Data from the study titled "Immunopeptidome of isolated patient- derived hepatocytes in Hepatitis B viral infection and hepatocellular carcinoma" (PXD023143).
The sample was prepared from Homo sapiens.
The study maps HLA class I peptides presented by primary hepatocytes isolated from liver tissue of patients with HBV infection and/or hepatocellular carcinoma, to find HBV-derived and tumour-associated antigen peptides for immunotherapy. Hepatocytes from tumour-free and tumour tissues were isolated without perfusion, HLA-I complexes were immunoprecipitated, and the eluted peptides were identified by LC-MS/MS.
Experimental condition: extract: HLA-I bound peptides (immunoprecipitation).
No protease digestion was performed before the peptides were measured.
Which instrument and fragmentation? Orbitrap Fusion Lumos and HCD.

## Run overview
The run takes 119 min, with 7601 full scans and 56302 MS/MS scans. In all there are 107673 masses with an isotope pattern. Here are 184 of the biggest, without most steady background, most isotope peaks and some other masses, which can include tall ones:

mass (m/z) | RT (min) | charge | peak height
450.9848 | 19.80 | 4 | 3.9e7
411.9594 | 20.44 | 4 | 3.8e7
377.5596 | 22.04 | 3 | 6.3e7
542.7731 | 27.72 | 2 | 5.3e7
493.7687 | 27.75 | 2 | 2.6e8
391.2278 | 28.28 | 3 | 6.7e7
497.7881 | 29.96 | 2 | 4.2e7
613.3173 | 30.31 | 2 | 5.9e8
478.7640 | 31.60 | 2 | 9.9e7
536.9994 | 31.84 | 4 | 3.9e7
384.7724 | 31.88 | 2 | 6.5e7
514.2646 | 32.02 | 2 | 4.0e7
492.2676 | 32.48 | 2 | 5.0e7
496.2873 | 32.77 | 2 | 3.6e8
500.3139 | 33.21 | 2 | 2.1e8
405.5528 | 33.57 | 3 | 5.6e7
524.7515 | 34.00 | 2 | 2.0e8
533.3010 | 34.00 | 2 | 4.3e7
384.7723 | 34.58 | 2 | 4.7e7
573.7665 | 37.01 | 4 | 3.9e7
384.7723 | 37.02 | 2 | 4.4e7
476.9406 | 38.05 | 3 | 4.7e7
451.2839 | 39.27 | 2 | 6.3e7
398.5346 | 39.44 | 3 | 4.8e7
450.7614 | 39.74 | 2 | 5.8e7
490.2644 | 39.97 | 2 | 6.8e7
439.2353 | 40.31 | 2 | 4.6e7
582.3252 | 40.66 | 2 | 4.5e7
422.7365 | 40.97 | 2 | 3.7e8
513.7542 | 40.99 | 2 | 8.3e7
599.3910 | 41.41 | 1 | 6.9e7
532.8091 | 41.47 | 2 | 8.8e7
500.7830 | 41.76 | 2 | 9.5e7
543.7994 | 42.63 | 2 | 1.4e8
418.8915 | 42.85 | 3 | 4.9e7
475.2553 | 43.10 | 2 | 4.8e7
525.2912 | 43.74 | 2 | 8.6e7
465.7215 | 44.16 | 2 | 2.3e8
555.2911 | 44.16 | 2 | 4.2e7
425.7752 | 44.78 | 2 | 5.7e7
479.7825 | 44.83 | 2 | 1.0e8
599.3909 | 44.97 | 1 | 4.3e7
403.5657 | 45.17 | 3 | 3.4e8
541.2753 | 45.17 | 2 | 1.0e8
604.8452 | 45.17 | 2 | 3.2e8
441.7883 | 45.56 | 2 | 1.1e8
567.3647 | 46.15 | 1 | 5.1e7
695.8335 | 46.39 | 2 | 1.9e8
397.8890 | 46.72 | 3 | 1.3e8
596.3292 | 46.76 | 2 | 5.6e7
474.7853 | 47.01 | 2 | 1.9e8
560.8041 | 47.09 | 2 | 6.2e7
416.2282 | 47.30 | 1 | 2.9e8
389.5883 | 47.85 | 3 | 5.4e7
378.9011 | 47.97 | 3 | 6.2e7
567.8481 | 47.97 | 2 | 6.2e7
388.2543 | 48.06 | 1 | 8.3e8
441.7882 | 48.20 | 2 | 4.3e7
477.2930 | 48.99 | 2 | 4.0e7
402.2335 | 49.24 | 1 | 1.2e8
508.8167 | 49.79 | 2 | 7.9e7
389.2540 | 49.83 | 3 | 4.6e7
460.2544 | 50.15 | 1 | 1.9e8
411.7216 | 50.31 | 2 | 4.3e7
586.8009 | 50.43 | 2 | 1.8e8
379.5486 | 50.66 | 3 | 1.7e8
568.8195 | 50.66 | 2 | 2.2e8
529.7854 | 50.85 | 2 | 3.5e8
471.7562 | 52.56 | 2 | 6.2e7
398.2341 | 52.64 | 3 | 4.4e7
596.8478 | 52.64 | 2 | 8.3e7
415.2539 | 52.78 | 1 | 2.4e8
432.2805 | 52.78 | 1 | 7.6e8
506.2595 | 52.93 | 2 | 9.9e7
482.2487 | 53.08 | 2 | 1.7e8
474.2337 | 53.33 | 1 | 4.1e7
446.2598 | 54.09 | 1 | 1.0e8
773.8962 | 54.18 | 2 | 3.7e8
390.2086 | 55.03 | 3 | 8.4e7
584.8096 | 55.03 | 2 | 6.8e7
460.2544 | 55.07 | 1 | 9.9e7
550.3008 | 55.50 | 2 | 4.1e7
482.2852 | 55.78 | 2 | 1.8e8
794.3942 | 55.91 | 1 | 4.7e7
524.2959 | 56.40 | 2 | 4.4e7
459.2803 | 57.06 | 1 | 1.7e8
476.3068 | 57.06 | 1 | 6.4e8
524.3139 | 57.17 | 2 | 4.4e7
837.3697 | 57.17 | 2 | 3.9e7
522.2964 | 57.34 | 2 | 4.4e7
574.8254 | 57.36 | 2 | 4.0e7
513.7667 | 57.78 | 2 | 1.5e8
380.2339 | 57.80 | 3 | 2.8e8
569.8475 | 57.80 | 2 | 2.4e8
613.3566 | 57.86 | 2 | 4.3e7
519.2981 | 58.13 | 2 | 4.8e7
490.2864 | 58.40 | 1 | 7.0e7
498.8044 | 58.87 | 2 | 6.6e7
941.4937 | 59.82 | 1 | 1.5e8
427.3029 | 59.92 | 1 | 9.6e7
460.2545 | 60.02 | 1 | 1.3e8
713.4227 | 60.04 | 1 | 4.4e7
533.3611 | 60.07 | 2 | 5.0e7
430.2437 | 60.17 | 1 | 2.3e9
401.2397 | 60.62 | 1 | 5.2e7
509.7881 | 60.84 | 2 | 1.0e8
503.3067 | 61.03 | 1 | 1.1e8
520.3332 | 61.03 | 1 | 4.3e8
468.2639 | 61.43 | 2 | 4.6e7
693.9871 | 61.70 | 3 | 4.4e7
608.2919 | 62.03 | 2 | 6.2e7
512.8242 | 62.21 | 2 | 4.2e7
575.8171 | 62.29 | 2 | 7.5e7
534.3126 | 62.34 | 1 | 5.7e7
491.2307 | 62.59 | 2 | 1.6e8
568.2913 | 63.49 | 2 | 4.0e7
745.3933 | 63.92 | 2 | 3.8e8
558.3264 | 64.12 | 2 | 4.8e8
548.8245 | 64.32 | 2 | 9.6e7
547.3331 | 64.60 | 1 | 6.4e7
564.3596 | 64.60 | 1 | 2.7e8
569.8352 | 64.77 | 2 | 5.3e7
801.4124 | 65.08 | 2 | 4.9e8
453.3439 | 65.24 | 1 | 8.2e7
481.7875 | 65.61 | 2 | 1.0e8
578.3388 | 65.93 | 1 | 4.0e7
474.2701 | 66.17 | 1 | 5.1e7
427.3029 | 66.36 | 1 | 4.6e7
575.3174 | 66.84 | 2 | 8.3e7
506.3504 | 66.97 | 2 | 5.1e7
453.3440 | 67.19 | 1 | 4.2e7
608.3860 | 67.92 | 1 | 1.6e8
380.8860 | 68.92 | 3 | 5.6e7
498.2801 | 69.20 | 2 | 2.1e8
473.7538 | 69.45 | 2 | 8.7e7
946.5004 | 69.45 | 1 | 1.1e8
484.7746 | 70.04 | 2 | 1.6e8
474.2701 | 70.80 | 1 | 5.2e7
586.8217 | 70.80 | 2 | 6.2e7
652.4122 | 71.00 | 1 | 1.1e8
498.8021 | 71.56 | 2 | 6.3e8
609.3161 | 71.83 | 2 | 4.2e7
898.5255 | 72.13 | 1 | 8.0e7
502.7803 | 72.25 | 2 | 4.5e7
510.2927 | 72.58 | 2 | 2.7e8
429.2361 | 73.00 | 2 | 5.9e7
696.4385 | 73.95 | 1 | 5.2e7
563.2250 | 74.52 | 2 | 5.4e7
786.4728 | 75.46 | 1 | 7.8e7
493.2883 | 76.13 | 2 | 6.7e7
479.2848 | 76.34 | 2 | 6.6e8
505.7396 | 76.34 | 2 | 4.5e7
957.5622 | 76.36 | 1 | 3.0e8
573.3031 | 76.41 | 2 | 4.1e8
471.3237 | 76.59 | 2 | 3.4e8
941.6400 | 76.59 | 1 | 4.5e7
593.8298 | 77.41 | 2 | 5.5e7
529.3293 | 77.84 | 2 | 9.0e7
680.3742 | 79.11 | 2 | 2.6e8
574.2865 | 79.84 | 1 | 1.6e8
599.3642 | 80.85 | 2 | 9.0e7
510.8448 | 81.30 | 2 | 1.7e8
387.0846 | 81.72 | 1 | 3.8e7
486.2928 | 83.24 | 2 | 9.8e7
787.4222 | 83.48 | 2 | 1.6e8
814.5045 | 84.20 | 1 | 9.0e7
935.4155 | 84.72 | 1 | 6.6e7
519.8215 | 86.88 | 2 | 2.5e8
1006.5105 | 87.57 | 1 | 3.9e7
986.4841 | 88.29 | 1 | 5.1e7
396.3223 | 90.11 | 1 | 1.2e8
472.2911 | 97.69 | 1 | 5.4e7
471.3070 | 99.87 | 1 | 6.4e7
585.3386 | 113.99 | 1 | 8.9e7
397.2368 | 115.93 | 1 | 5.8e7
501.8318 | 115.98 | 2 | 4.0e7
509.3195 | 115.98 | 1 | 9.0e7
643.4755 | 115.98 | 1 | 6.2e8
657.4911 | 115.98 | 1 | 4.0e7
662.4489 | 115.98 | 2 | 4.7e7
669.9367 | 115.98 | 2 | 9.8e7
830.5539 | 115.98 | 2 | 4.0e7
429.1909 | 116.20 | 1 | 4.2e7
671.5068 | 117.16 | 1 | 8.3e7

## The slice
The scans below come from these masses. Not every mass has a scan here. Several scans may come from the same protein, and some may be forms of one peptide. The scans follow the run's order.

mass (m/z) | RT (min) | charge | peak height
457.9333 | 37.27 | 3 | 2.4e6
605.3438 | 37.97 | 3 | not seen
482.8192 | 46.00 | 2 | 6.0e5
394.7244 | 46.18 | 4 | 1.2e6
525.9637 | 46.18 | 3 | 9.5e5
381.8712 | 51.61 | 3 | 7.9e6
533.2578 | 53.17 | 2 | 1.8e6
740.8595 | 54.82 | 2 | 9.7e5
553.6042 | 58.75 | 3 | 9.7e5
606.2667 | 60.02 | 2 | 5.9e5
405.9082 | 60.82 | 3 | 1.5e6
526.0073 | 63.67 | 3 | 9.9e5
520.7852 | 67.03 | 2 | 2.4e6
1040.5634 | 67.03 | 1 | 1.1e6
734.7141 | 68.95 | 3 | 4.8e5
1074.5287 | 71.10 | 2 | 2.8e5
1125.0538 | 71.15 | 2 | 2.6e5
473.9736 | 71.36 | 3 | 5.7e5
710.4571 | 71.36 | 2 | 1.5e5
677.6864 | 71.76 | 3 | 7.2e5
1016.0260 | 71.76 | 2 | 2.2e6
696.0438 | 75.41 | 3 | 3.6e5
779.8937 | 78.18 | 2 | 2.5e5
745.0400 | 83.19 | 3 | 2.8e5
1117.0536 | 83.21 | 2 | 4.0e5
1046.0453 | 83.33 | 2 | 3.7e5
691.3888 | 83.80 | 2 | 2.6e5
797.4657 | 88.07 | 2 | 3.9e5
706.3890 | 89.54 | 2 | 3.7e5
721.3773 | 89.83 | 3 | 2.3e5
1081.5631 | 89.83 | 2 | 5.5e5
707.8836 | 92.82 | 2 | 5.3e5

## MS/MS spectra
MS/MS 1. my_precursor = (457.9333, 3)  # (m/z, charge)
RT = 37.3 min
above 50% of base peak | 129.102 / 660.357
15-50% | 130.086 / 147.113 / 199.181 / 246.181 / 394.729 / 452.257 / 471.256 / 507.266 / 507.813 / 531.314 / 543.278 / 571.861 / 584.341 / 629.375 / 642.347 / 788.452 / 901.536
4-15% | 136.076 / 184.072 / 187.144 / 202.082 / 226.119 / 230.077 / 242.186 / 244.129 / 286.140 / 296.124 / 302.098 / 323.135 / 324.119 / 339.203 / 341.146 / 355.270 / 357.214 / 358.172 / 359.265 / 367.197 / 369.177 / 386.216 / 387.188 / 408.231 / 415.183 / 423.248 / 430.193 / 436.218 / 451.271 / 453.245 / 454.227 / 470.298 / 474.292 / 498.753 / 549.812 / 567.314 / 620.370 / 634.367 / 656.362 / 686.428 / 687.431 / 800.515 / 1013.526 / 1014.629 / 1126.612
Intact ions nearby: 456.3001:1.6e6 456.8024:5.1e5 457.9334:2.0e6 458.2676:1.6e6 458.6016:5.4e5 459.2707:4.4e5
Annotation:
ion	m/z
y1-H2O	129.102
y1-NH3	130.086
y1	147.113
a2	202.082
b2	230.077
KL internal	242.186
DK internal	244.129
y2	246.181
GDI internal	286.140
EGD internal	302.098
b3-NH3	341.146
KLI internal	355.270
DKL internal	357.214
b3	358.172
y3	359.265
y7-NH3^2	386.216
y7^2	394.729
EGDI internal	415.183
KEGD internal	430.193
y8^2	451.271
prec-NH3^3	452.257
b4-H2O	453.245
b4-NH3	454.227
DKLI internal	470.298
b4	471.256
y4	474.292
b9-NH3^2	498.753
b9^2	507.266
y9^2	507.813
y5	531.314
b5-NH3	567.314
y10^2	571.861
b5	584.341
y11-H2O^2	620.370
y11^2	629.375
y6-H2O	642.347
y6	660.357
y7	788.452
y8	901.536
b9	1013.526
y9	1014.629
b10	1126.612
Candidates, best first:
1. NDKLIKEGDIVK (confidence 99%)
From: ATP synthase F(1) complex subunit alpha, mitochondrial (ATP5F1A, P25705)

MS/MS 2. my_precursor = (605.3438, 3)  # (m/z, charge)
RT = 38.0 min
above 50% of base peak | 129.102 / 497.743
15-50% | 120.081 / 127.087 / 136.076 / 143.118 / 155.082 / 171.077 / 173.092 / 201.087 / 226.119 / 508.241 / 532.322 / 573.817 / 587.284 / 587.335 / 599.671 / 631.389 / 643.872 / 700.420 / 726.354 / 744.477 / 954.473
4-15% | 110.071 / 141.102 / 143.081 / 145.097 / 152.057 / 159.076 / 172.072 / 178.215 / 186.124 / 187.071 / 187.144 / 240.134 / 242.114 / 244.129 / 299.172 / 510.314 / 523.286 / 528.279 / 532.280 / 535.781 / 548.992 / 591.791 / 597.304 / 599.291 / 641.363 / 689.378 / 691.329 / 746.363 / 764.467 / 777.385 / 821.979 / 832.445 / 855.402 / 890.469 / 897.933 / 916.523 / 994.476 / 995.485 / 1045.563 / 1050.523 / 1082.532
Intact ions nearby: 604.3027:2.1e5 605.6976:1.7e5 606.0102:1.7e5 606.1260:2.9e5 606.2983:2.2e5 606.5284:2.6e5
Annotation:
ion	m/z
b2	172.072
y10^2	523.286
b5	528.279
y5	532.322
b10^2	535.781
y11^2	587.335
prec-NH3^3	599.671
y6	631.389
b6	641.363
y12^2	643.872
y13^2	700.420
y7	744.477
y14^2	764.467
y15^2	821.979
y9	916.523
y10	1045.563
Candidates, best first:
1. GNDKLIKEGDIVKRTGA (confidence 99%)
From: ATP synthase F(1) complex subunit alpha, mitochondrial (ATP5F1A, P25705)

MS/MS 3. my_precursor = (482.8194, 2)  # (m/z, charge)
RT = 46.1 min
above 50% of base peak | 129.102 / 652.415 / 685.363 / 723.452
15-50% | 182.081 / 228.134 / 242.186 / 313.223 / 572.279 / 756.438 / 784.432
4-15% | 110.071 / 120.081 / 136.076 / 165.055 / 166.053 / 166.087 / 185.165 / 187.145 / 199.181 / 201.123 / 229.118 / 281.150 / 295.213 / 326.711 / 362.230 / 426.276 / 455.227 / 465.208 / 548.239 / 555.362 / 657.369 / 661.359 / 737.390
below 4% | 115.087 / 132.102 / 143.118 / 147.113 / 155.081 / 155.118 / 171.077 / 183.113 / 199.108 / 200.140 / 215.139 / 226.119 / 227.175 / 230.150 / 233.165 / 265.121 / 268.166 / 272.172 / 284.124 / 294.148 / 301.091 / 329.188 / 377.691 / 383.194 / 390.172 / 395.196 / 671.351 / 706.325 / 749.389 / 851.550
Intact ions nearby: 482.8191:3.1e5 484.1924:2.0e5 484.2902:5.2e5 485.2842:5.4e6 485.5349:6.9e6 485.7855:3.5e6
Annotation:
ion	m/z
APG internal	226.119
b2	242.186
PGI internal	268.166
y2	272.172
b3-H2O	295.213
b3	313.223
y6^2	326.711
y7^2	362.230
y8^2	426.276
y5	555.362
y6	652.415
y7	723.452
y8	851.550
Candidates, best first:
1. LKAPGIIPR (confidence 90%)
From: ATP synthase F(1) complex subunit alpha, mitochondrial (ATP5F1A, P25705)

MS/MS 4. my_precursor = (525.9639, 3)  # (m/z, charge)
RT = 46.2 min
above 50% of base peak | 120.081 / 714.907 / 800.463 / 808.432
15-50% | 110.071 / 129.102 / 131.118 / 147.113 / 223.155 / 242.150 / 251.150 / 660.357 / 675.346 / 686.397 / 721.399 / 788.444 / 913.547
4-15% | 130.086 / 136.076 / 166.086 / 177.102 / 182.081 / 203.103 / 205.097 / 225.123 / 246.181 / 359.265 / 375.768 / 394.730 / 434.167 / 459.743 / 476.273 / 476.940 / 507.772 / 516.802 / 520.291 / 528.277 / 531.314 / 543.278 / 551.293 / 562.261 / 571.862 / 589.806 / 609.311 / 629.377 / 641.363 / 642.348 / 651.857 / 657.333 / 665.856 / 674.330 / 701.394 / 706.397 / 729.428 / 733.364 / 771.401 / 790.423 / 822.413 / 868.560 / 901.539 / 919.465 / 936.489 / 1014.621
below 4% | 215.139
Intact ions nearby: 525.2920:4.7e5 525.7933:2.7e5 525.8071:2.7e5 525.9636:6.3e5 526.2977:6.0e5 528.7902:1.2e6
Compared with scan 1, this peptide measures about 204.09 Da heavier. The peaks in common include that scan's y3, y5, y6, y7^2, y8, y9, y10^2 and y11^2. Shifted by that mass, divided by the ion's charge: scan 1's b2 to 434.167 (b4 here), b3 to 562.261 (b5 here), b4 to 675.346 (b6 here), b9^2 to 609.311 (b11^2 here).
Annotation:
ion	m/z
immonium F	120.081
y1-H2O	129.102
y1-NH3	130.086
y1	147.113
a2	177.102
b2	205.097
y2	246.181
y3	359.265
y7^2	394.730
b4	434.167
y13^3	476.940
prec-NH3^3	520.291
y5	531.314
b5	562.261
y10^2	571.862
b11^2	609.311
y11^2	629.377
y6-H2O	642.348
b6-H2O	657.333
y6	660.357
b12^2	665.856
b6	675.346
y12^2	686.397
y13-NH3^2	706.397
y13^2	714.907
b7-NH3	771.401
prec^2	788.444
y8	901.539
y9	1014.621
Candidates, best first:
1. FGNDKLIKEGDIVK (confidence 99%)
From: ATP synthase F(1) complex subunit alpha, mitochondrial (ATP5F1A, P25705)
Probably co-isolated: LQSGIRQTF/2 at m/z 525.29, with y1 166.086, b2 242.150, y4 551.293, y6 721.399, y7 808.432, y8 936.489

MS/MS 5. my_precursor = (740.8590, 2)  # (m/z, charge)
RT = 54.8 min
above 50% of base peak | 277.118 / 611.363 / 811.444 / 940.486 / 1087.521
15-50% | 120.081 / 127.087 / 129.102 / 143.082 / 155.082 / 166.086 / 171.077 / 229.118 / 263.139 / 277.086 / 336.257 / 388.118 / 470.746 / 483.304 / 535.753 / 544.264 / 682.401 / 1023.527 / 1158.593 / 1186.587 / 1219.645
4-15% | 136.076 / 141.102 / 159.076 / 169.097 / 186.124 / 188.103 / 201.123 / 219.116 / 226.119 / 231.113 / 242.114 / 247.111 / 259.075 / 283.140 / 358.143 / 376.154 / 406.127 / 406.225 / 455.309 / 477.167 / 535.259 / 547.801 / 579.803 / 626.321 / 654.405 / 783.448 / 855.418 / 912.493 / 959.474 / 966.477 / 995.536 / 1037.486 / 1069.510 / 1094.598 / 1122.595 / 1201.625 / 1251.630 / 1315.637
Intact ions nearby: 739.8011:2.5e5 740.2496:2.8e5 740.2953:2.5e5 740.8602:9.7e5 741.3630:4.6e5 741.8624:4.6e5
Annotation:
ion	m/z
immonium F	120.081
y1	166.086
VE-CO internal	201.123
M(+15.99)V-CO internal	219.116
VE internal	229.118
M(+15.99)V internal	247.111
EM(+15.99)-H2O internal	259.075
EM(+15.99) internal	277.086
y2-H2O	277.118
EM(+15.99)V-H2O internal	358.143
EM(+15.99)V internal	376.154
EEM(+15.99)-H2O internal	388.118
EEM(+15.99) internal	406.127
b7^2	406.225
a4	455.309
b8^2	470.746
AEEM(+15.99) internal	477.167
b4	483.304
b9-H2O^2	535.259
b9-NH3^2	535.753
b9^2	544.264
b5	611.363
a6	654.405
b6	682.401
a7	783.448
b7	811.444
a8	912.493
b8	940.486
b9-CH4SO	1023.527
b9-H2O	1069.510
b9	1087.521
b10-CH4SO	1122.595
a10	1158.593
b10	1186.587
b11-CH4SO	1251.630
b11	1315.637
Candidates, best first:
1. LRNVQAEEM(+15.99)VEF (confidence 99%)
From: ATP synthase F(1) complex subunit alpha, mitochondrial (ATP5F1A, P25705)

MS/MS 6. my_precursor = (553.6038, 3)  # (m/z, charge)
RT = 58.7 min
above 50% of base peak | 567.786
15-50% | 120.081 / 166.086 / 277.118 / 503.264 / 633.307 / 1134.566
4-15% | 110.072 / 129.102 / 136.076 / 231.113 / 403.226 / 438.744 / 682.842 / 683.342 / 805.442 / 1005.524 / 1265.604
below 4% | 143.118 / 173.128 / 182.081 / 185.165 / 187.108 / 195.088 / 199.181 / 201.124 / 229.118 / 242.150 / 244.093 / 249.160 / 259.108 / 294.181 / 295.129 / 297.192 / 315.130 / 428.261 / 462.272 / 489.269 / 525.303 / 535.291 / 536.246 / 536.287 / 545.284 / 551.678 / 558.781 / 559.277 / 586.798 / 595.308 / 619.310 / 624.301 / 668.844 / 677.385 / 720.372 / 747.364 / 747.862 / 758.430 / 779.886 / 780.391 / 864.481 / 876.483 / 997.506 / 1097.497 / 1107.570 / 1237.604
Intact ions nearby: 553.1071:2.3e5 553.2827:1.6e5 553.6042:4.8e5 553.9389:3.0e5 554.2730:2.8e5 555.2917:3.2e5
Relative to scan 5, this peptide measures about 178.09 Da heavier. Shared peaks include scan 5's y1. Shifted by that mass, divided by the ion's charge: scan 5's b9 to 1265.604 (b11 here), b9^2 to 633.307 (b11^2 here).
Annotation:
ion	m/z
immonium H	110.072
immonium F	120.081
y1	166.086
b2	195.088
VE-CO internal	201.124
VE internal	229.118
y2-H2O	277.118
y2	295.129
b7^2	403.226
b8^2	438.744
b9^2	503.264
b10-H2O^2	558.781
b10-NH3^2	559.277
b10^2	567.786
b11-H2O^2	624.301
b11^2	633.307
b6	677.385
b12^2	682.842
b12^2+i	683.342
b13^2	747.364
b13^2+i	747.862
b7	805.442
b8	876.483
b9	1005.524
b10	1134.566
a11	1237.604
b11	1265.604
Candidates, best first:
1. HGLRNVQAEEMVEF (confidence 99%)
From: ATP synthase F(1) complex subunit alpha, mitochondrial (ATP5F1A, P25705)

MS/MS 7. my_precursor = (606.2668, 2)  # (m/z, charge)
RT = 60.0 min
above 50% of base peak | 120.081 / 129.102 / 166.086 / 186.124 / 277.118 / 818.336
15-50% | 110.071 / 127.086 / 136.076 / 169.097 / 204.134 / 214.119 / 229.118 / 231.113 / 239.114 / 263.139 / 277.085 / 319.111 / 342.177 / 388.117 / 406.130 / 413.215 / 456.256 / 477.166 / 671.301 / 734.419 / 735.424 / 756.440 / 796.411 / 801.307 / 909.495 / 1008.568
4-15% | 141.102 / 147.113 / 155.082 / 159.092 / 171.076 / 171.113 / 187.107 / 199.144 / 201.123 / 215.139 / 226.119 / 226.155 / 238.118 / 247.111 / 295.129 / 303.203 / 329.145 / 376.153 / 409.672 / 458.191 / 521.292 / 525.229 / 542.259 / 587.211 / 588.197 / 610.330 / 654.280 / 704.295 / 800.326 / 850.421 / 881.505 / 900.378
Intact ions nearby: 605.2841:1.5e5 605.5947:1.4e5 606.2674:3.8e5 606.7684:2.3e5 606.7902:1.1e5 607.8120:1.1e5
Against scan 5, the neutral mass is about 269.18 Da lighter. Recurring here: that scan's y1. Shifted by that mass: scan 5's b4 to 214.119 (b2 here), b5 to 342.177 (b3 here), b6 to 413.215 (b4 here), b7 to 542.259 (b5 here), b8 to 671.301 (b6 here).
Annotation:
ion	m/z
immonium F	120.081
y1	166.086
a2	186.124
VE-CO internal	201.123
b2	214.119
VE internal	229.118
M(+15.99)V internal	247.111
EM(+15.99) internal	277.085
y2-H2O	277.118
y2	295.129
QAE internal	329.145
b3	342.177
EM(+15.99)V internal	376.153
EEM(+15.99)-H2O internal	388.117
EEM(+15.99) internal	406.130
b4	413.215
QAEE internal	458.191
AEEM(+15.99) internal	477.166
b5-NH3	525.229
b5	542.259
b6-NH3	654.280
b6	671.301
b7-H2O	800.326
b7-NH3	801.307
b7	818.336
b8-NH3	900.378
Candidates, best first:
1. NVQAEEM(+15.99)VEF (confidence 99%)
From: ATP synthase F(1) complex subunit alpha, mitochondrial (ATP5F1A, P25705)

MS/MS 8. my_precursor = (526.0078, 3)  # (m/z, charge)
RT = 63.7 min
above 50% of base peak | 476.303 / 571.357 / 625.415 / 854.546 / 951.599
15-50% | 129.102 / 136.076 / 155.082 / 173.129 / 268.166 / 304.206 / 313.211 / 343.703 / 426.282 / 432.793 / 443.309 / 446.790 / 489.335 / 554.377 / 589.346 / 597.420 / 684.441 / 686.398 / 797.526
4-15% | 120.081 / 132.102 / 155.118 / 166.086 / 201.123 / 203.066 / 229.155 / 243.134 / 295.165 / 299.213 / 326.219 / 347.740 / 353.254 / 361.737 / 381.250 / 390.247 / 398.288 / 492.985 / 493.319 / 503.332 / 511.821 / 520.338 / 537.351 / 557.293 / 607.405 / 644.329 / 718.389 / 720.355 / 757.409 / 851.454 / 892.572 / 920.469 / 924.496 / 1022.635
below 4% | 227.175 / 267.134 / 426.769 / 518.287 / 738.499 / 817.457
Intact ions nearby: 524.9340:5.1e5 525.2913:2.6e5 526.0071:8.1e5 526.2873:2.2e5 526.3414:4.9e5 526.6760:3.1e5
Annotation:
ion	m/z
b2-NH3^2	120.081
PG internal	155.082
IS-CO internal	173.129
IS internal	201.123
II internal	227.175
PGI internal	268.166
b6-H2O^2	304.206
b6^2	313.211
b7^2	361.737
PGII internal	381.250
b8^2	390.247
a4	398.288
b4	426.282
b9^2	446.790
y9^2	476.303
b10^2	503.332
y10^2	511.821
b5-NH3	537.351
b5	554.377
y5	571.357
a6	597.420
b6-H2O	607.405
b6	625.415
y6	684.441
y7	797.526
y8	854.546
b9	892.572
y9	951.599
y10	1022.635
Candidates, best first:
1. RVGLKAPGIIPRISV (confidence 99%)
From: ATP synthase F(1) complex subunit alpha, mitochondrial (ATP5F1A, P25705)

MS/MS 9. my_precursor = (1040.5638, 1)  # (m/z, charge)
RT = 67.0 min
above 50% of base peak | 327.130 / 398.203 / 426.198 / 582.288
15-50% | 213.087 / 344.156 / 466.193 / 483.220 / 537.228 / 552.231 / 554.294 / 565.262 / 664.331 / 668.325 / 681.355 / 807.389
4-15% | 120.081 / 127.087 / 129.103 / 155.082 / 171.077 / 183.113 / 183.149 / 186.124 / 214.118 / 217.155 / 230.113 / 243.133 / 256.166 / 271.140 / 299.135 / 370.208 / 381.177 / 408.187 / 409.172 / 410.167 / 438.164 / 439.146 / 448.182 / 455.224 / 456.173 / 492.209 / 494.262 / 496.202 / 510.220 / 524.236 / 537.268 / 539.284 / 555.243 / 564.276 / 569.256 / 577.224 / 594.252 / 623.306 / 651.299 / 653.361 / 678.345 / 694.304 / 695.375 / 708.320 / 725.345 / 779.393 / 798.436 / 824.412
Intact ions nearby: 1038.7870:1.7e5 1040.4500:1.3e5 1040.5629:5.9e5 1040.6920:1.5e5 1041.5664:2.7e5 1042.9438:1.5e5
Annotation:
ion	m/z
y2	217.155
b2	243.133
b5-NH3	552.231
b5	569.256
b6-NH3	651.299
b6	668.325
b7-NH3	708.320
b7	725.345
y8	798.436
b8-NH3	807.389
b8	824.412
Candidates, best first:
1. LEPDNVGVVV (confidence 90%)
From: ATP synthase F(1) complex subunit alpha, mitochondrial (ATP5F1A, P25705)

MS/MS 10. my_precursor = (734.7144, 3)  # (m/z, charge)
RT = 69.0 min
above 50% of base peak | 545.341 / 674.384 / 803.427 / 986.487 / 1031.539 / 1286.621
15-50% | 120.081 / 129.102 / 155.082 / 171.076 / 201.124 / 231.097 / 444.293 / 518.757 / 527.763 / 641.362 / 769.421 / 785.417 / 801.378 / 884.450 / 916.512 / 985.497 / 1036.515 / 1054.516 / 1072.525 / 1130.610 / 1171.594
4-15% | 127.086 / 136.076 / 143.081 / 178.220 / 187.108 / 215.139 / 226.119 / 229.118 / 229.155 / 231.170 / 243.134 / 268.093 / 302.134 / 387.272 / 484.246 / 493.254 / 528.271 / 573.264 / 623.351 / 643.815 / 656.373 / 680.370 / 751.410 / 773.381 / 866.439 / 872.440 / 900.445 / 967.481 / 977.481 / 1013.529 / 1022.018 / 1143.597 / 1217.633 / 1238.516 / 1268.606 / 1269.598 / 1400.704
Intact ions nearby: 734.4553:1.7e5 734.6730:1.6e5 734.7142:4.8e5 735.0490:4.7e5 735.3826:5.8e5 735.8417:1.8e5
Annotation:
ion	m/z
SV internal	187.108
DL-CO internal	201.124
LE-CO internal	215.139
DL internal	229.118
a2	231.097
y2	231.170
LE internal	243.134
SVD internal	302.134
y3	387.272
y4	444.293
b9-H2O^2	484.246
b9^2	493.254
b10-H2O^2	527.763
y5	545.341
b5-H2O	623.351
b5	641.362
b12^2	643.815
y6-H2O	656.373
y6	674.384
b6-H2O	680.370
b7-H2O	751.410
b7	769.421
y7-H2O	785.417
y7	803.427
b8-H2O	866.439
b8	884.450
y8	916.512
b9-H2O	967.481
b18-H2O^2	977.481
b9	985.497
b18^2	986.487
y9-H2O	1013.529
y9	1031.539
b10-H2O	1054.516
b10	1072.525
y10	1130.610
a11	1143.597
b11	1171.594
y11	1217.633
b12-H2O	1268.606
b12-NH3	1269.598
b12	1286.621
Candidates, best first:
1. EERILGADTSVDLEETGRVL (confidence 99%)
From: ATP synthase F(1) complex subunit alpha, mitochondrial (ATP5F1A, P25705)

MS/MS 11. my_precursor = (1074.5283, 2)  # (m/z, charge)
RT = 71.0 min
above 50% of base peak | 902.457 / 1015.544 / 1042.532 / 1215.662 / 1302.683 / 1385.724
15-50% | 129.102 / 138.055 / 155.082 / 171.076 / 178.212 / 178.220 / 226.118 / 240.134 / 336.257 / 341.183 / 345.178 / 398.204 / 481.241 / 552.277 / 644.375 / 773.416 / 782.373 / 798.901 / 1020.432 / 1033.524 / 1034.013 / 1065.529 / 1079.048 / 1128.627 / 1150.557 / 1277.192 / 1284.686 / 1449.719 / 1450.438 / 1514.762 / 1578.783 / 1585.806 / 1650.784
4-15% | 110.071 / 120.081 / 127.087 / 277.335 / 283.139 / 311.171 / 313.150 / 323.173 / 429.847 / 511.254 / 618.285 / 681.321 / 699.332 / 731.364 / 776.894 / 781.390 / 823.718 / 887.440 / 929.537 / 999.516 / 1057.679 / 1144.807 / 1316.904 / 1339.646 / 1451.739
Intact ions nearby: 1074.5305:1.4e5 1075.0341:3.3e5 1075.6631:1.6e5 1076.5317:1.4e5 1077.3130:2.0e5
Annotation:
ion	m/z
b2	240.134
b3-H2O	323.173
b3	341.183
b4	398.204
b5-H2O	481.241
b6-H2O	552.277
y6	644.375
b7-H2O	681.321
b7	699.332
y7	773.416
b8-CH4SO	782.373
b16^2	887.440
y8	902.457
y9	1015.544
b10	1020.432
prec-CH4SO^2	1042.532
prec-H2O^2	1065.529
y10	1128.627
y11	1215.662
y12-H2O	1284.686
y12	1302.683
y13-CH4SO	1385.724
y13	1449.719
y14	1578.783
y15-CH4SO	1585.806
Candidates, best first:
1. (-17.03)-QKTGTAEM(+15.99)SSILEERILGAD (confidence 99%)
From: ATP synthase F(1) complex subunit alpha, mitochondrial (ATP5F1A, P25705)

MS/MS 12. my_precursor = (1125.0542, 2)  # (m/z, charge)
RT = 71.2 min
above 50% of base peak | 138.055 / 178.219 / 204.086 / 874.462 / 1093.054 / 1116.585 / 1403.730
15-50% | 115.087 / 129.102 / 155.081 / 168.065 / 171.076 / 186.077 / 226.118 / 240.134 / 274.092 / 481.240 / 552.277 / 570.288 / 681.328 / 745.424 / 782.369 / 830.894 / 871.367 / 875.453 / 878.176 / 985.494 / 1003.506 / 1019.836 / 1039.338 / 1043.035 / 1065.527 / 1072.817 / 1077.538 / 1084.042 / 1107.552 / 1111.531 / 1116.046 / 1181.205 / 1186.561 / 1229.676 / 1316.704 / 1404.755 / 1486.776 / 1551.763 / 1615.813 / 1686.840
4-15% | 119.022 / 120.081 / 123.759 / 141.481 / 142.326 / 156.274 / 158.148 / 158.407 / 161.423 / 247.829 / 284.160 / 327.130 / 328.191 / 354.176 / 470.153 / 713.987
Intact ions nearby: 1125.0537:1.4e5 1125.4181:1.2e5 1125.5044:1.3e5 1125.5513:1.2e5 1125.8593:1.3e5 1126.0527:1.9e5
Against scan 11, the neutral mass is about 101.05 Da heavier. Recurring here: that scan's b2. Moved by the same mass: that scan's y6 to 745.424 (y7 here), y7 to 874.462 (y8 here), y8 to 1003.506 (y9 here), y9 to 1116.585 (y10 here), y10 to 1229.676 (y11 here).
Annotation:
ion	m/z
b2	240.134
b5-H2O	481.240
b6-H2O	552.277
b6	570.288
b7-H2O	681.328
y7	745.424
b8-CH4SO	782.369
b15^2	830.894
y8	874.462
y9-H2O	985.494
y9	1003.506
b20^2	1065.527
prec-CH4SO^2	1093.054
prec-H2O^2	1116.046
y10	1116.585
y11	1229.676
y12	1316.704
y13	1403.730
y14-CH4SO	1486.776
y15-CH4SO	1615.813
Candidates, best first:
1. (-17.03)-QKTGTAEM(+15.99)SSILEERILGADT (confidence 99%)
From: ATP synthase F(1) complex subunit alpha, mitochondrial (ATP5F1A, P25705)

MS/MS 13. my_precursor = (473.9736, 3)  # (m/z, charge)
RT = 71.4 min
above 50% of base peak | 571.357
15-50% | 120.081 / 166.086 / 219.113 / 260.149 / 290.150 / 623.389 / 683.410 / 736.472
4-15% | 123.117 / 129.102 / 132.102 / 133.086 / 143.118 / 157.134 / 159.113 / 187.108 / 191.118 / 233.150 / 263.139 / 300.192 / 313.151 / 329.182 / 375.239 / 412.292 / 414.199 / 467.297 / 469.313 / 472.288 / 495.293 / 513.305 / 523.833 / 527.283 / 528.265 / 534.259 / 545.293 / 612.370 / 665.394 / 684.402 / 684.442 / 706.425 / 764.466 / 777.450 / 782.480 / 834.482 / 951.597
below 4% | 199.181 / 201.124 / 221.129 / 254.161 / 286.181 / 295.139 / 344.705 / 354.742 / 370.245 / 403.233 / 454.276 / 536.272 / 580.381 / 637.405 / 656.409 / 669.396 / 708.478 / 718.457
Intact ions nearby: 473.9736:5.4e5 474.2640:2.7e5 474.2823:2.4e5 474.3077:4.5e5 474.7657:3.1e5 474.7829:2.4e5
Against scan 8, the neutral mass is about 156.10 Da lighter. Recurring here: scan 8's y5, y6 and y9. Moved by the same mass: that scan's b6 to 469.313 (b5 here), b9 to 736.472 (b8 here).
Annotation:
ion	m/z
a2	129.102
y2-H2O	187.108
y5^2	286.181
y3-H2O	300.192
GLKA internal	370.245
PRIS internal	454.276
y9-H2O^2	467.297
b5	469.313
y5	571.357
b7	623.389
y6	684.442
a8	708.478
b8-H2O	718.457
b8	736.472
y9	951.597
Candidates, best first:
1. VGLKAPGIIPRISV (confidence 90%)
From: ATP synthase F(1) complex subunit alpha, mitochondrial (ATP5F1A, P25705)

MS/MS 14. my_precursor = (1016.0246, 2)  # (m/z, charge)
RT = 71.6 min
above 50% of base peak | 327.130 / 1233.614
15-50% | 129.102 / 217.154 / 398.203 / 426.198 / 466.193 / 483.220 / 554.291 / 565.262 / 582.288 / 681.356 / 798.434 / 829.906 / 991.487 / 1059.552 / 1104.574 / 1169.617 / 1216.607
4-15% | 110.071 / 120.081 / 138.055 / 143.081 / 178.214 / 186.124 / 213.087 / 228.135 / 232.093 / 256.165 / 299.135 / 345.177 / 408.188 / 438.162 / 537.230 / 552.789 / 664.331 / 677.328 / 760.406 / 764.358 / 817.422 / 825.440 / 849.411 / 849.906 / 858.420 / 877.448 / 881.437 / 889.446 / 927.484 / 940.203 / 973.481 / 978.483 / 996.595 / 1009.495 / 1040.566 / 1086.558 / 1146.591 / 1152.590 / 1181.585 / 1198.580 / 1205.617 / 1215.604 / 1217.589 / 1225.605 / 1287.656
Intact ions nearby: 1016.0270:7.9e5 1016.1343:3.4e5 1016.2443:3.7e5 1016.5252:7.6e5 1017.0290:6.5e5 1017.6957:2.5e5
Against scan 9, this peptide measures about 990.48 Da heavier. Shared peaks include scan 9's y2 and y8. Moved by the same mass: that scan's b2 to 1233.614 (b12 here).
Annotation:
ion	m/z
y2	217.154
b3	232.093
VGV internal	256.165
PDN internal	327.130
b4	345.177
PDNV internal	426.198
PDNVG internal	483.220
b11^2	552.789
PDNVGV internal	582.288
b7	677.328
b8	764.358
y8	798.434
b16^2	829.906
b17-H2O^2	849.411
b17-NH3^2	849.906
b17^2	858.420
b9	877.448
y9	927.484
b10-H2O	973.481
b10	991.487
y10	1040.566
b11-H2O	1086.558
b11	1104.574
b12-CH4SO	1169.617
a12	1205.617
b12-H2O	1215.604
b12-H2O+i	1216.607
b12	1233.614
Candidates, best first:
1. SSGLKGM(+15.99)SLNLEPDNVGVVV (confidence 99%)
From: ATP synthase F(1) complex subunit alpha, mitochondrial (ATP5F1A, P25705)

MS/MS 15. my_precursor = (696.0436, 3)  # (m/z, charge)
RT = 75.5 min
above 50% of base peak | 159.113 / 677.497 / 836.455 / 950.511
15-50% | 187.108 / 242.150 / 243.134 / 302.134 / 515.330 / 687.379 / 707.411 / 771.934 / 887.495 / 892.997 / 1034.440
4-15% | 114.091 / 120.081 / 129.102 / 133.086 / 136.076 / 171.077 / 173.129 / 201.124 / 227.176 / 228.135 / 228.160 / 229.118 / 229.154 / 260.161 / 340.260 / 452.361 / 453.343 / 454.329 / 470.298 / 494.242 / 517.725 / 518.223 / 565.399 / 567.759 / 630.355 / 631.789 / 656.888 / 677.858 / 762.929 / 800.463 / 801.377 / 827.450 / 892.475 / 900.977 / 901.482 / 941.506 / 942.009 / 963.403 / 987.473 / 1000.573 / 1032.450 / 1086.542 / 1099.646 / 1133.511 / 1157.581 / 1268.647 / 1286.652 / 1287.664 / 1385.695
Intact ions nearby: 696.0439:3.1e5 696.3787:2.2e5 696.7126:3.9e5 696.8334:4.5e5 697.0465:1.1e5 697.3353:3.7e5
Annotation:
ion	m/z
a2	159.113
LS-CO internal	173.129
b2	187.108
LS internal	201.124
DL internal	229.118
GIA internal	242.150
LE internal	243.134
b3	302.134
b9^2	494.242
y5	515.330
y6	630.355
y13^2	656.888
y7	687.379
y14^2	707.411
y15-H2O^2	762.929
y15^2	771.934
y8	800.463
y16-H2O^2	827.450
y16^2	836.455
y9	887.495
y17^2	892.997
y18-H2O^2	941.506
y18^2	950.511
b9	987.473
y10	1000.573
b10	1086.542
y11	1099.646
b12-H2O	1268.647
b12	1286.652
b12+i	1287.664
Candidates, best first:
1. SVDLEETGRVLSIGDGIARV (confidence 99%)
From: ATP synthase F(1) complex subunit alpha, mitochondrial (ATP5F1A, P25705)

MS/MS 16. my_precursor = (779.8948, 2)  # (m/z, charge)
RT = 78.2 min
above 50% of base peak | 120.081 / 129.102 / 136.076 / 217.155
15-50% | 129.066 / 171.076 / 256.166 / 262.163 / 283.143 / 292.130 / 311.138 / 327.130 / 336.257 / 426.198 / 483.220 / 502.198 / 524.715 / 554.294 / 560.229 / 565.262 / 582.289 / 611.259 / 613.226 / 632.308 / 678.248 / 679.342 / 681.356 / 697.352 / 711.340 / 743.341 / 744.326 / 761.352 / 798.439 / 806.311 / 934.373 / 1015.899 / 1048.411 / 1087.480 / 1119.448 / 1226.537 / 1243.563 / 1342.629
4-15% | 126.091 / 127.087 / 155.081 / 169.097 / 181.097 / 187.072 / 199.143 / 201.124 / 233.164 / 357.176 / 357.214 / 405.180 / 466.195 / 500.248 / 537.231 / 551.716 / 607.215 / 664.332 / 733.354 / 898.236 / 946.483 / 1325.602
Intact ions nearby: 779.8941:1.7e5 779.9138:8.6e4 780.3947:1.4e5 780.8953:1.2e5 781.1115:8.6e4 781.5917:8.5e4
Compared with scan 14, this peptide measures about 472.26 Da lighter. The peaks in common include that scan's y2 and y8. Moved by the same mass: that scan's b9 to 405.180 (b4 here), b11 to 632.308 (b6 here), b12 to 761.352 (b7 here).
Annotation:
ion	m/z
y2-H2O	199.143
y2	217.155
VGV internal	256.166
PDN internal	327.130
NLE internal	357.176
b4	405.180
PDNV internal	426.198
PDNVG internal	483.220
b5-NH3	502.198
PDNVGV internal	582.289
b6	632.308
b7-CH4SO	697.352
a7	733.354
b7-H2O	743.341
b7-NH3	744.326
b7	761.352
y8	798.439
b10	1087.480
b12-NH3	1226.537
b12	1243.563
b13-NH3	1325.602
b13	1342.629
Candidates, best first:
1. GM(+15.99)SLNLEPDNVGVVV (confidence 90%)
From: ATP synthase F(1) complex subunit alpha, mitochondrial (ATP5F1A, P25705)

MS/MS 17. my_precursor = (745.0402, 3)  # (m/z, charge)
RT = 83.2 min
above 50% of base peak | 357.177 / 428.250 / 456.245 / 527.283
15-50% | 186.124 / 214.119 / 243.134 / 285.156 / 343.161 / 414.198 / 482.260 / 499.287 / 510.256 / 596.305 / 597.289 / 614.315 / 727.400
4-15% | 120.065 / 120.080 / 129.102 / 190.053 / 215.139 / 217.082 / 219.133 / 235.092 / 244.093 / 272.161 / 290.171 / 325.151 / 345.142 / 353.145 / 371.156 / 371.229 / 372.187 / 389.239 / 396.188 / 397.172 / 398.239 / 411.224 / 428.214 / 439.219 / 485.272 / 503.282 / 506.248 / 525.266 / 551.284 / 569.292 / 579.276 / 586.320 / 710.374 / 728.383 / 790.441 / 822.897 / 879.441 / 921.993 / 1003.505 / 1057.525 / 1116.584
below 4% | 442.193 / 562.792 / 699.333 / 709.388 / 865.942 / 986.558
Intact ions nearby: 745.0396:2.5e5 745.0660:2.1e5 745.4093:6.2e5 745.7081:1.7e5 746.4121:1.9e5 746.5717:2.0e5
Relative to scan 12, the neutral mass is about 16.00 Da lighter. Recurring here: that scan's y9 and y10. Moved by the same mass, divided by the ion's charge: scan 12's b15^2 to 822.897, b20^2 to 1057.525.
Annotation:
ion	m/z
y1	120.065
y2-H2O	217.082
y2	235.092
y4-H2O	345.142
b7	699.333
b15^2	822.897
b16^2	879.441
y9	1003.505
b20^2	1057.525
y10	1116.584
Candidates, best first:
1. (-17.03)-QKTGTAEMSSILEERILGADT (confidence 90%)
From: ATP synthase F(1) complex subunit alpha, mitochondrial (ATP5F1A, P25705)

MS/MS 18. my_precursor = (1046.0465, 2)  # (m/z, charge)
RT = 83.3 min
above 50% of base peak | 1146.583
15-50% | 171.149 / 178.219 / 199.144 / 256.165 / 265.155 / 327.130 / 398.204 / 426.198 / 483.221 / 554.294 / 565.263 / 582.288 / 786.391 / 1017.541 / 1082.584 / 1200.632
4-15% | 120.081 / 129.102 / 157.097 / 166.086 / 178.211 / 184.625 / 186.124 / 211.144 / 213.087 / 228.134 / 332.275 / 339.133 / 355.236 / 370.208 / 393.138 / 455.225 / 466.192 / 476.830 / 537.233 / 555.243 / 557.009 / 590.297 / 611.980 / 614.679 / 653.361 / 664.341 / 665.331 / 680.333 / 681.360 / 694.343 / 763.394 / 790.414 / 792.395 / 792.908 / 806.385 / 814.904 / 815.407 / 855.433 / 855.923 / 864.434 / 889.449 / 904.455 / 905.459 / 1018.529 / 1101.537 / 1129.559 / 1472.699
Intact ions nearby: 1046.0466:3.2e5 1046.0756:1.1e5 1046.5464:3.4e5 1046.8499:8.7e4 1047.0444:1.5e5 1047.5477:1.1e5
Annotation:
ion	m/z
immonium F	120.081
y1	166.086
VGV internal	256.165
y2	265.155
PDN internal	327.130
VGVV internal	355.236
NVGV internal	370.208
PDNV internal	426.198
PDNVG internal	483.221
PDNVGV internal	582.288
b6	590.297
b15^2	786.391
b8	790.414
b16-NH3^2	806.385
b16^2	814.904
b16^2+i	815.407
b17-H2O^2	855.433
b17-NH3^2	855.923
b17^2	864.434
b9	904.455
b18-NH3^2	905.459
b10	1017.541
b11-CH4SO	1082.584
b11-NH3	1129.559
b11	1146.583
b14	1472.699
Candidates, best first:
1. SGLKGM(+15.99)SLNLEPDNVGVVVF (confidence 99%)
From: ATP synthase F(1) complex subunit alpha, mitochondrial (ATP5F1A, P25705)

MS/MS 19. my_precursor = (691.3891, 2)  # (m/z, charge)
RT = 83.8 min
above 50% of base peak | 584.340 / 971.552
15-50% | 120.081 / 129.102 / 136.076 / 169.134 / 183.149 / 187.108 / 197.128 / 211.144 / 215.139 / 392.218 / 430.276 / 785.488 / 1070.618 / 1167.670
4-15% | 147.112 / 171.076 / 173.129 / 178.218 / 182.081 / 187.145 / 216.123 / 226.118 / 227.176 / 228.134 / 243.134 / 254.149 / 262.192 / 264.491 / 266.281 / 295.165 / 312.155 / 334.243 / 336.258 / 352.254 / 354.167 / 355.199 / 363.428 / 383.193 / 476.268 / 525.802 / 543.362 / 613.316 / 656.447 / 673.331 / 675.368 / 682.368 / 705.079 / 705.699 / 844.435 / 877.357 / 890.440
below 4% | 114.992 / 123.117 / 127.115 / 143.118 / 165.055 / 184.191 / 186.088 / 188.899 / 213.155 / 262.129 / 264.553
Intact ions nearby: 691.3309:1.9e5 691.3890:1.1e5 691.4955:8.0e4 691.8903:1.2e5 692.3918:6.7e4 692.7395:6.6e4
Annotation:
ion	m/z
VP-CO internal	169.134
a2	187.108
VP internal	197.128
EL-CO internal	215.139
LL internal	227.176
EL internal	243.134
PVG internal	254.149
b3	312.155
PVGE internal	383.193
y4	430.276
y5	543.362
y11^2	584.340
y6	656.447
y7	785.488
y9	971.552
y10	1070.618
y11	1167.670
Candidates, best first:
1. DVPVGEELLGRVV (confidence 99%)
From: ATP synthase F(1) complex subunit alpha, mitochondrial (ATP5F1A, P25705)

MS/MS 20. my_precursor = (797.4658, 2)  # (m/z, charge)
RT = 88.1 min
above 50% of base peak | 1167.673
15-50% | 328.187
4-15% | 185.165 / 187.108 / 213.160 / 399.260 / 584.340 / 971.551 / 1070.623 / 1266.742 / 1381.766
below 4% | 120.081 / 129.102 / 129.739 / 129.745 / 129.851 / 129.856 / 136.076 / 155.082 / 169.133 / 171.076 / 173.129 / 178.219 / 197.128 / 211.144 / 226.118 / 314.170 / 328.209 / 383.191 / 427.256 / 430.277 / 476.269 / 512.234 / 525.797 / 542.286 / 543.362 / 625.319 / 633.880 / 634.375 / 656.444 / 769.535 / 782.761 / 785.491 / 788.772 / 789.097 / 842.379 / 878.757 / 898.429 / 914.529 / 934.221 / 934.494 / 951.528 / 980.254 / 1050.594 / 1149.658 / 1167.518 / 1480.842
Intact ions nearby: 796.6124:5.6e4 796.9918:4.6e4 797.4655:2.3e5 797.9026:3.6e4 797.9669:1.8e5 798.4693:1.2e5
Against scan 19, this peptide measures about 212.15 Da heavier. Recurring here: scan 19's y4, y5, y6, y7, y9, y10, y11 and y11^2.
Annotation:
ion	m/z
VP-CO internal	169.133
a2	185.165
VP internal	197.128
b2	213.160
VDV internal	314.170
b3	328.187
PVGE internal	383.191
a4	399.260
b4	427.256
y4	430.277
PVGEE internal	512.234
y5	543.362
y11^2	584.340
PVGEEL internal	625.319
y12^2	633.880
y6	656.444
y7	785.491
y8	914.529
y9	971.551
y10	1070.623
y11-H2O	1149.658
y11	1167.673
y12	1266.742
y13	1381.766
y14	1480.842
Candidates, best first:
1. IVDVPVGEELLGRVV (confidence 99%)
From: ATP synthase F(1) complex subunit alpha, mitochondrial (ATP5F1A, P25705)

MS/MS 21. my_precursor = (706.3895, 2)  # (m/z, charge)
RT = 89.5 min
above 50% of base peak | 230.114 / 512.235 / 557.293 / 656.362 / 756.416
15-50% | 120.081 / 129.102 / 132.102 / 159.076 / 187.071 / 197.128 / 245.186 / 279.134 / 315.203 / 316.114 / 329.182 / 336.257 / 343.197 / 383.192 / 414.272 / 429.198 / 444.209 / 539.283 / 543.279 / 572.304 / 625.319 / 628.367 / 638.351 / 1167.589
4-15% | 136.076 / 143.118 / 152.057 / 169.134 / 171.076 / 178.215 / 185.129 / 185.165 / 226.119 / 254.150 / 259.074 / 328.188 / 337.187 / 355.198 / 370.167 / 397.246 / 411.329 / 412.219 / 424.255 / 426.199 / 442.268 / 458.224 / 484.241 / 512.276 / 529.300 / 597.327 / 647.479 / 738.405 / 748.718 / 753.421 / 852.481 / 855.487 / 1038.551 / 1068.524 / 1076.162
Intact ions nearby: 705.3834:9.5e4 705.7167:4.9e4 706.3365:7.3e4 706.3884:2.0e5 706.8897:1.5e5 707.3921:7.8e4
Annotation:
ion	m/z
y1	132.102
b2	159.076
VP-CO internal	169.134
AI internal	185.129
GE internal	187.071
VP internal	197.128
b3	230.114
y2	245.186
PVG internal	254.150
a4	315.203
GEE internal	316.114
IVD internal	328.188
b4	343.197
PVGE internal	383.192
a5	414.272
b5-H2O	424.255
GEEL internal	429.198
b5	442.268
PVGEE internal	512.235
a6	529.300
b6-H2O	539.283
b6	557.293
PVGEEL internal	625.319
a7	628.367
b7-H2O	638.351
b7	656.362
y7-H2O	738.405
b8	753.421
y7	756.416
b9	852.481
y8	855.487
b11	1038.551
b12	1167.589
Candidates, best first:
1. TGAIVDVPVGEELL (confidence 99%)
From: ATP synthase F(1) complex subunit alpha, mitochondrial (ATP5F1A, P25705)

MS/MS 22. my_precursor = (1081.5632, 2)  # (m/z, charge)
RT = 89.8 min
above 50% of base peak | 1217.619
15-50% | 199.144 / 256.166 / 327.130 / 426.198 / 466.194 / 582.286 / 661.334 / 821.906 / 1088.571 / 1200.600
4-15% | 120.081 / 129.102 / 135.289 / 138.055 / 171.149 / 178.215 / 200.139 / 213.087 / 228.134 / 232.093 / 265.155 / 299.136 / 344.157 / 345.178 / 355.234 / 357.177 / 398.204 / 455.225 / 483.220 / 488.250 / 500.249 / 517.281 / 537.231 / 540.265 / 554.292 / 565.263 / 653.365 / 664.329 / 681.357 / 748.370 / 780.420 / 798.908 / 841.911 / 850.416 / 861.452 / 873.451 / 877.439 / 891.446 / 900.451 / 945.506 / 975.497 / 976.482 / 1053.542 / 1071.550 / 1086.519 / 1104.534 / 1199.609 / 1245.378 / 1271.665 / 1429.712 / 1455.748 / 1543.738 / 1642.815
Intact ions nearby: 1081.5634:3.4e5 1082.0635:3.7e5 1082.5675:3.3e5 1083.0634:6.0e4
Relative to scan 18, this peptide measures about 71.03 Da heavier. Recurring here: that scan's y2. Moved by the same mass: scan 18's b6 to 661.334 (b7 here), b8 to 861.452 (b9 here), b9 to 975.497 (b10 here), b10 to 1088.571 (b11 here), b11 to 1217.619 (b12 here).
Annotation:
ion	m/z
immonium F	120.081
VV-CO internal	171.149
VV internal	199.144
LN-CO internal	200.139
PD internal	213.087
LN internal	228.134
b3	232.093
VGV internal	256.166
y2	265.155
PDN internal	327.130
b4	345.178
VGVV internal	355.234
NLE internal	357.177
PDNV internal	426.198
PDNVG internal	483.220
b10^2	488.250
PDNVGV internal	582.286
b7	661.334
b8	748.370
b16^2	821.906
b17-NH3^2	841.911
b17^2	850.416
b9	861.452
b18-NH3^2	891.446
y9	945.506
b10	975.497
b11-NH3	1071.550
b11	1088.571
b12-H2O	1199.609
b12-NH3	1200.600
b12	1217.619
b14	1429.712
b15	1543.738
b16	1642.815
Candidates, best first:
1. SSGLKGMSLNLEPDNVGVVVF (confidence 99%)
From: ATP synthase F(1) complex subunit alpha, mitochondrial (ATP5F1A, P25705)

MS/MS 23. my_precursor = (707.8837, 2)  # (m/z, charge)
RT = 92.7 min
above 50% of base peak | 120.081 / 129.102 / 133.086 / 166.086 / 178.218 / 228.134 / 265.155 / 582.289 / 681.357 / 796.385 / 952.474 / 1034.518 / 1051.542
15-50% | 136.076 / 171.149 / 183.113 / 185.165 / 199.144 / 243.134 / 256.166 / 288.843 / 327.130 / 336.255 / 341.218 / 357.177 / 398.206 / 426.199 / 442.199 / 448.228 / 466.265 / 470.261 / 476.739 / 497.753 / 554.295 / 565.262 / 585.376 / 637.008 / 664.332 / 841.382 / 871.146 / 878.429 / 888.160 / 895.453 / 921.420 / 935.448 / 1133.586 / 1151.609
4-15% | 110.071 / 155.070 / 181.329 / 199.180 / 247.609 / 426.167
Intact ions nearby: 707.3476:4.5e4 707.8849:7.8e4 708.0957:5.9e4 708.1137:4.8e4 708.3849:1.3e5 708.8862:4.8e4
Against scan 22, the neutral mass is about 747.36 Da lighter. Shared peaks include that scan's y2. Shifted by that mass: that scan's b10 to 228.134 (b2 here), b11 to 341.218 (b3 here), b12 to 470.261 (b4 here), b15 to 796.385 (b7 here), b16 to 895.453 (b8 here).
Annotation:
ion	m/z
immonium F	120.081
y1	166.086
VV-CO internal	171.149
VV internal	199.144
b2	228.134
LE internal	243.134
VGV internal	256.166
y2	265.155
PDN internal	327.130
b3	341.218
NLE internal	357.177
PDNV internal	426.199
b4	470.261
PDNVGV internal	582.289
b6-H2O	664.332
b7	796.385
b8-NH3	878.429
b8	895.453
b9-NH3	935.448
b9	952.474
b10-NH3	1034.518
b10	1051.542
b11-NH3	1133.586
Candidates, best first:
1. LNLEPDNVGVVVF (confidence 99%)
From: ATP synthase F(1) complex subunit alpha, mitochondrial (ATP5F1A, P25705)

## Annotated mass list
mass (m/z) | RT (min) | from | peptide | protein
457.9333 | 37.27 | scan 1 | NDKLIKEGDIVK | ATP5F1A
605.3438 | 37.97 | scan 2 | GNDKLIKEGDIVKRTGA | ATP5F1A
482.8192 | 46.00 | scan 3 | LKAPGIIPR | ATP5F1A
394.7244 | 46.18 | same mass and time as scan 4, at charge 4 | FGNDKLIKEGDIVK | ATP5F1A
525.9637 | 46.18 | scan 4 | FGNDKLIKEGDIVK | ATP5F1A
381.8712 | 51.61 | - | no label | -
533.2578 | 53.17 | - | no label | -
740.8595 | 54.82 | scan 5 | LRNVQAEEM(+15.99)VEF | ATP5F1A
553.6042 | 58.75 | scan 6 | HGLRNVQAEEMVEF | ATP5F1A
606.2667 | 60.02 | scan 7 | NVQAEEM(+15.99)VEF | ATP5F1A
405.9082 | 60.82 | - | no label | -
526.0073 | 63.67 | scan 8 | RVGLKAPGIIPRISV | ATP5F1A
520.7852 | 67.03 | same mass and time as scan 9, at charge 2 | LEPDNVGVVV | ATP5F1A
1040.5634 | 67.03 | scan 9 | LEPDNVGVVV | ATP5F1A
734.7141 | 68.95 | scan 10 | EERILGADTSVDLEETGRVL | ATP5F1A
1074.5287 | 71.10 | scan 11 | (-17.03)-QKTGTAEM(+15.99)SSILEERILGAD | ATP5F1A
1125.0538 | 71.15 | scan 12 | (-17.03)-QKTGTAEM(+15.99)SSILEERILGADT | ATP5F1A
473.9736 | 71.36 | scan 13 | VGLKAPGIIPRISV | ATP5F1A
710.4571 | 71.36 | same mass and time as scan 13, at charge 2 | VGLKAPGIIPRISV | ATP5F1A
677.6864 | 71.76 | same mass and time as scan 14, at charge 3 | SSGLKGM(+15.99)SLNLEPDNVGVVV | ATP5F1A
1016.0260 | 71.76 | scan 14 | SSGLKGM(+15.99)SLNLEPDNVGVVV | ATP5F1A
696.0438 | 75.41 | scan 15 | SVDLEETGRVLSIGDGIARV | ATP5F1A
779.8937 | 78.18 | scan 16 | GM(+15.99)SLNLEPDNVGVVV | ATP5F1A
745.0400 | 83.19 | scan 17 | (-17.03)-QKTGTAEMSSILEERILGADT | ATP5F1A
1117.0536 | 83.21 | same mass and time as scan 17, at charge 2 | (-17.03)-QKTGTAEMSSILEERILGADT | ATP5F1A
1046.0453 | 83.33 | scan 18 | SGLKGM(+15.99)SLNLEPDNVGVVVF | ATP5F1A
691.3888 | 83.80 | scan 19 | DVPVGEELLGRVV | ATP5F1A
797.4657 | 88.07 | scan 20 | IVDVPVGEELLGRVV | ATP5F1A
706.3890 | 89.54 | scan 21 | TGAIVDVPVGEELL | ATP5F1A
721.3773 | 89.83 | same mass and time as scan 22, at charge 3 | SSGLKGMSLNLEPDNVGVVVF | ATP5F1A
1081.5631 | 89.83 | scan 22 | SSGLKGMSLNLEPDNVGVVVF | ATP5F1A
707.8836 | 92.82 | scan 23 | LNLEPDNVGVVVF | ATP5F1A

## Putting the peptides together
- Scans 1, 2, 3, 4, 5, 6, 7, 8, 9, 10, 11, 12, 13, 14, 15, 16, 17, 18, 19, 20, 21, 22 and 23: 22 peptides of ATP synthase F(1) complex subunit alpha, mitochondrial (ATP5F1A, P25705). These scans cover residues 44-151 and 171-185 of its 553 residues.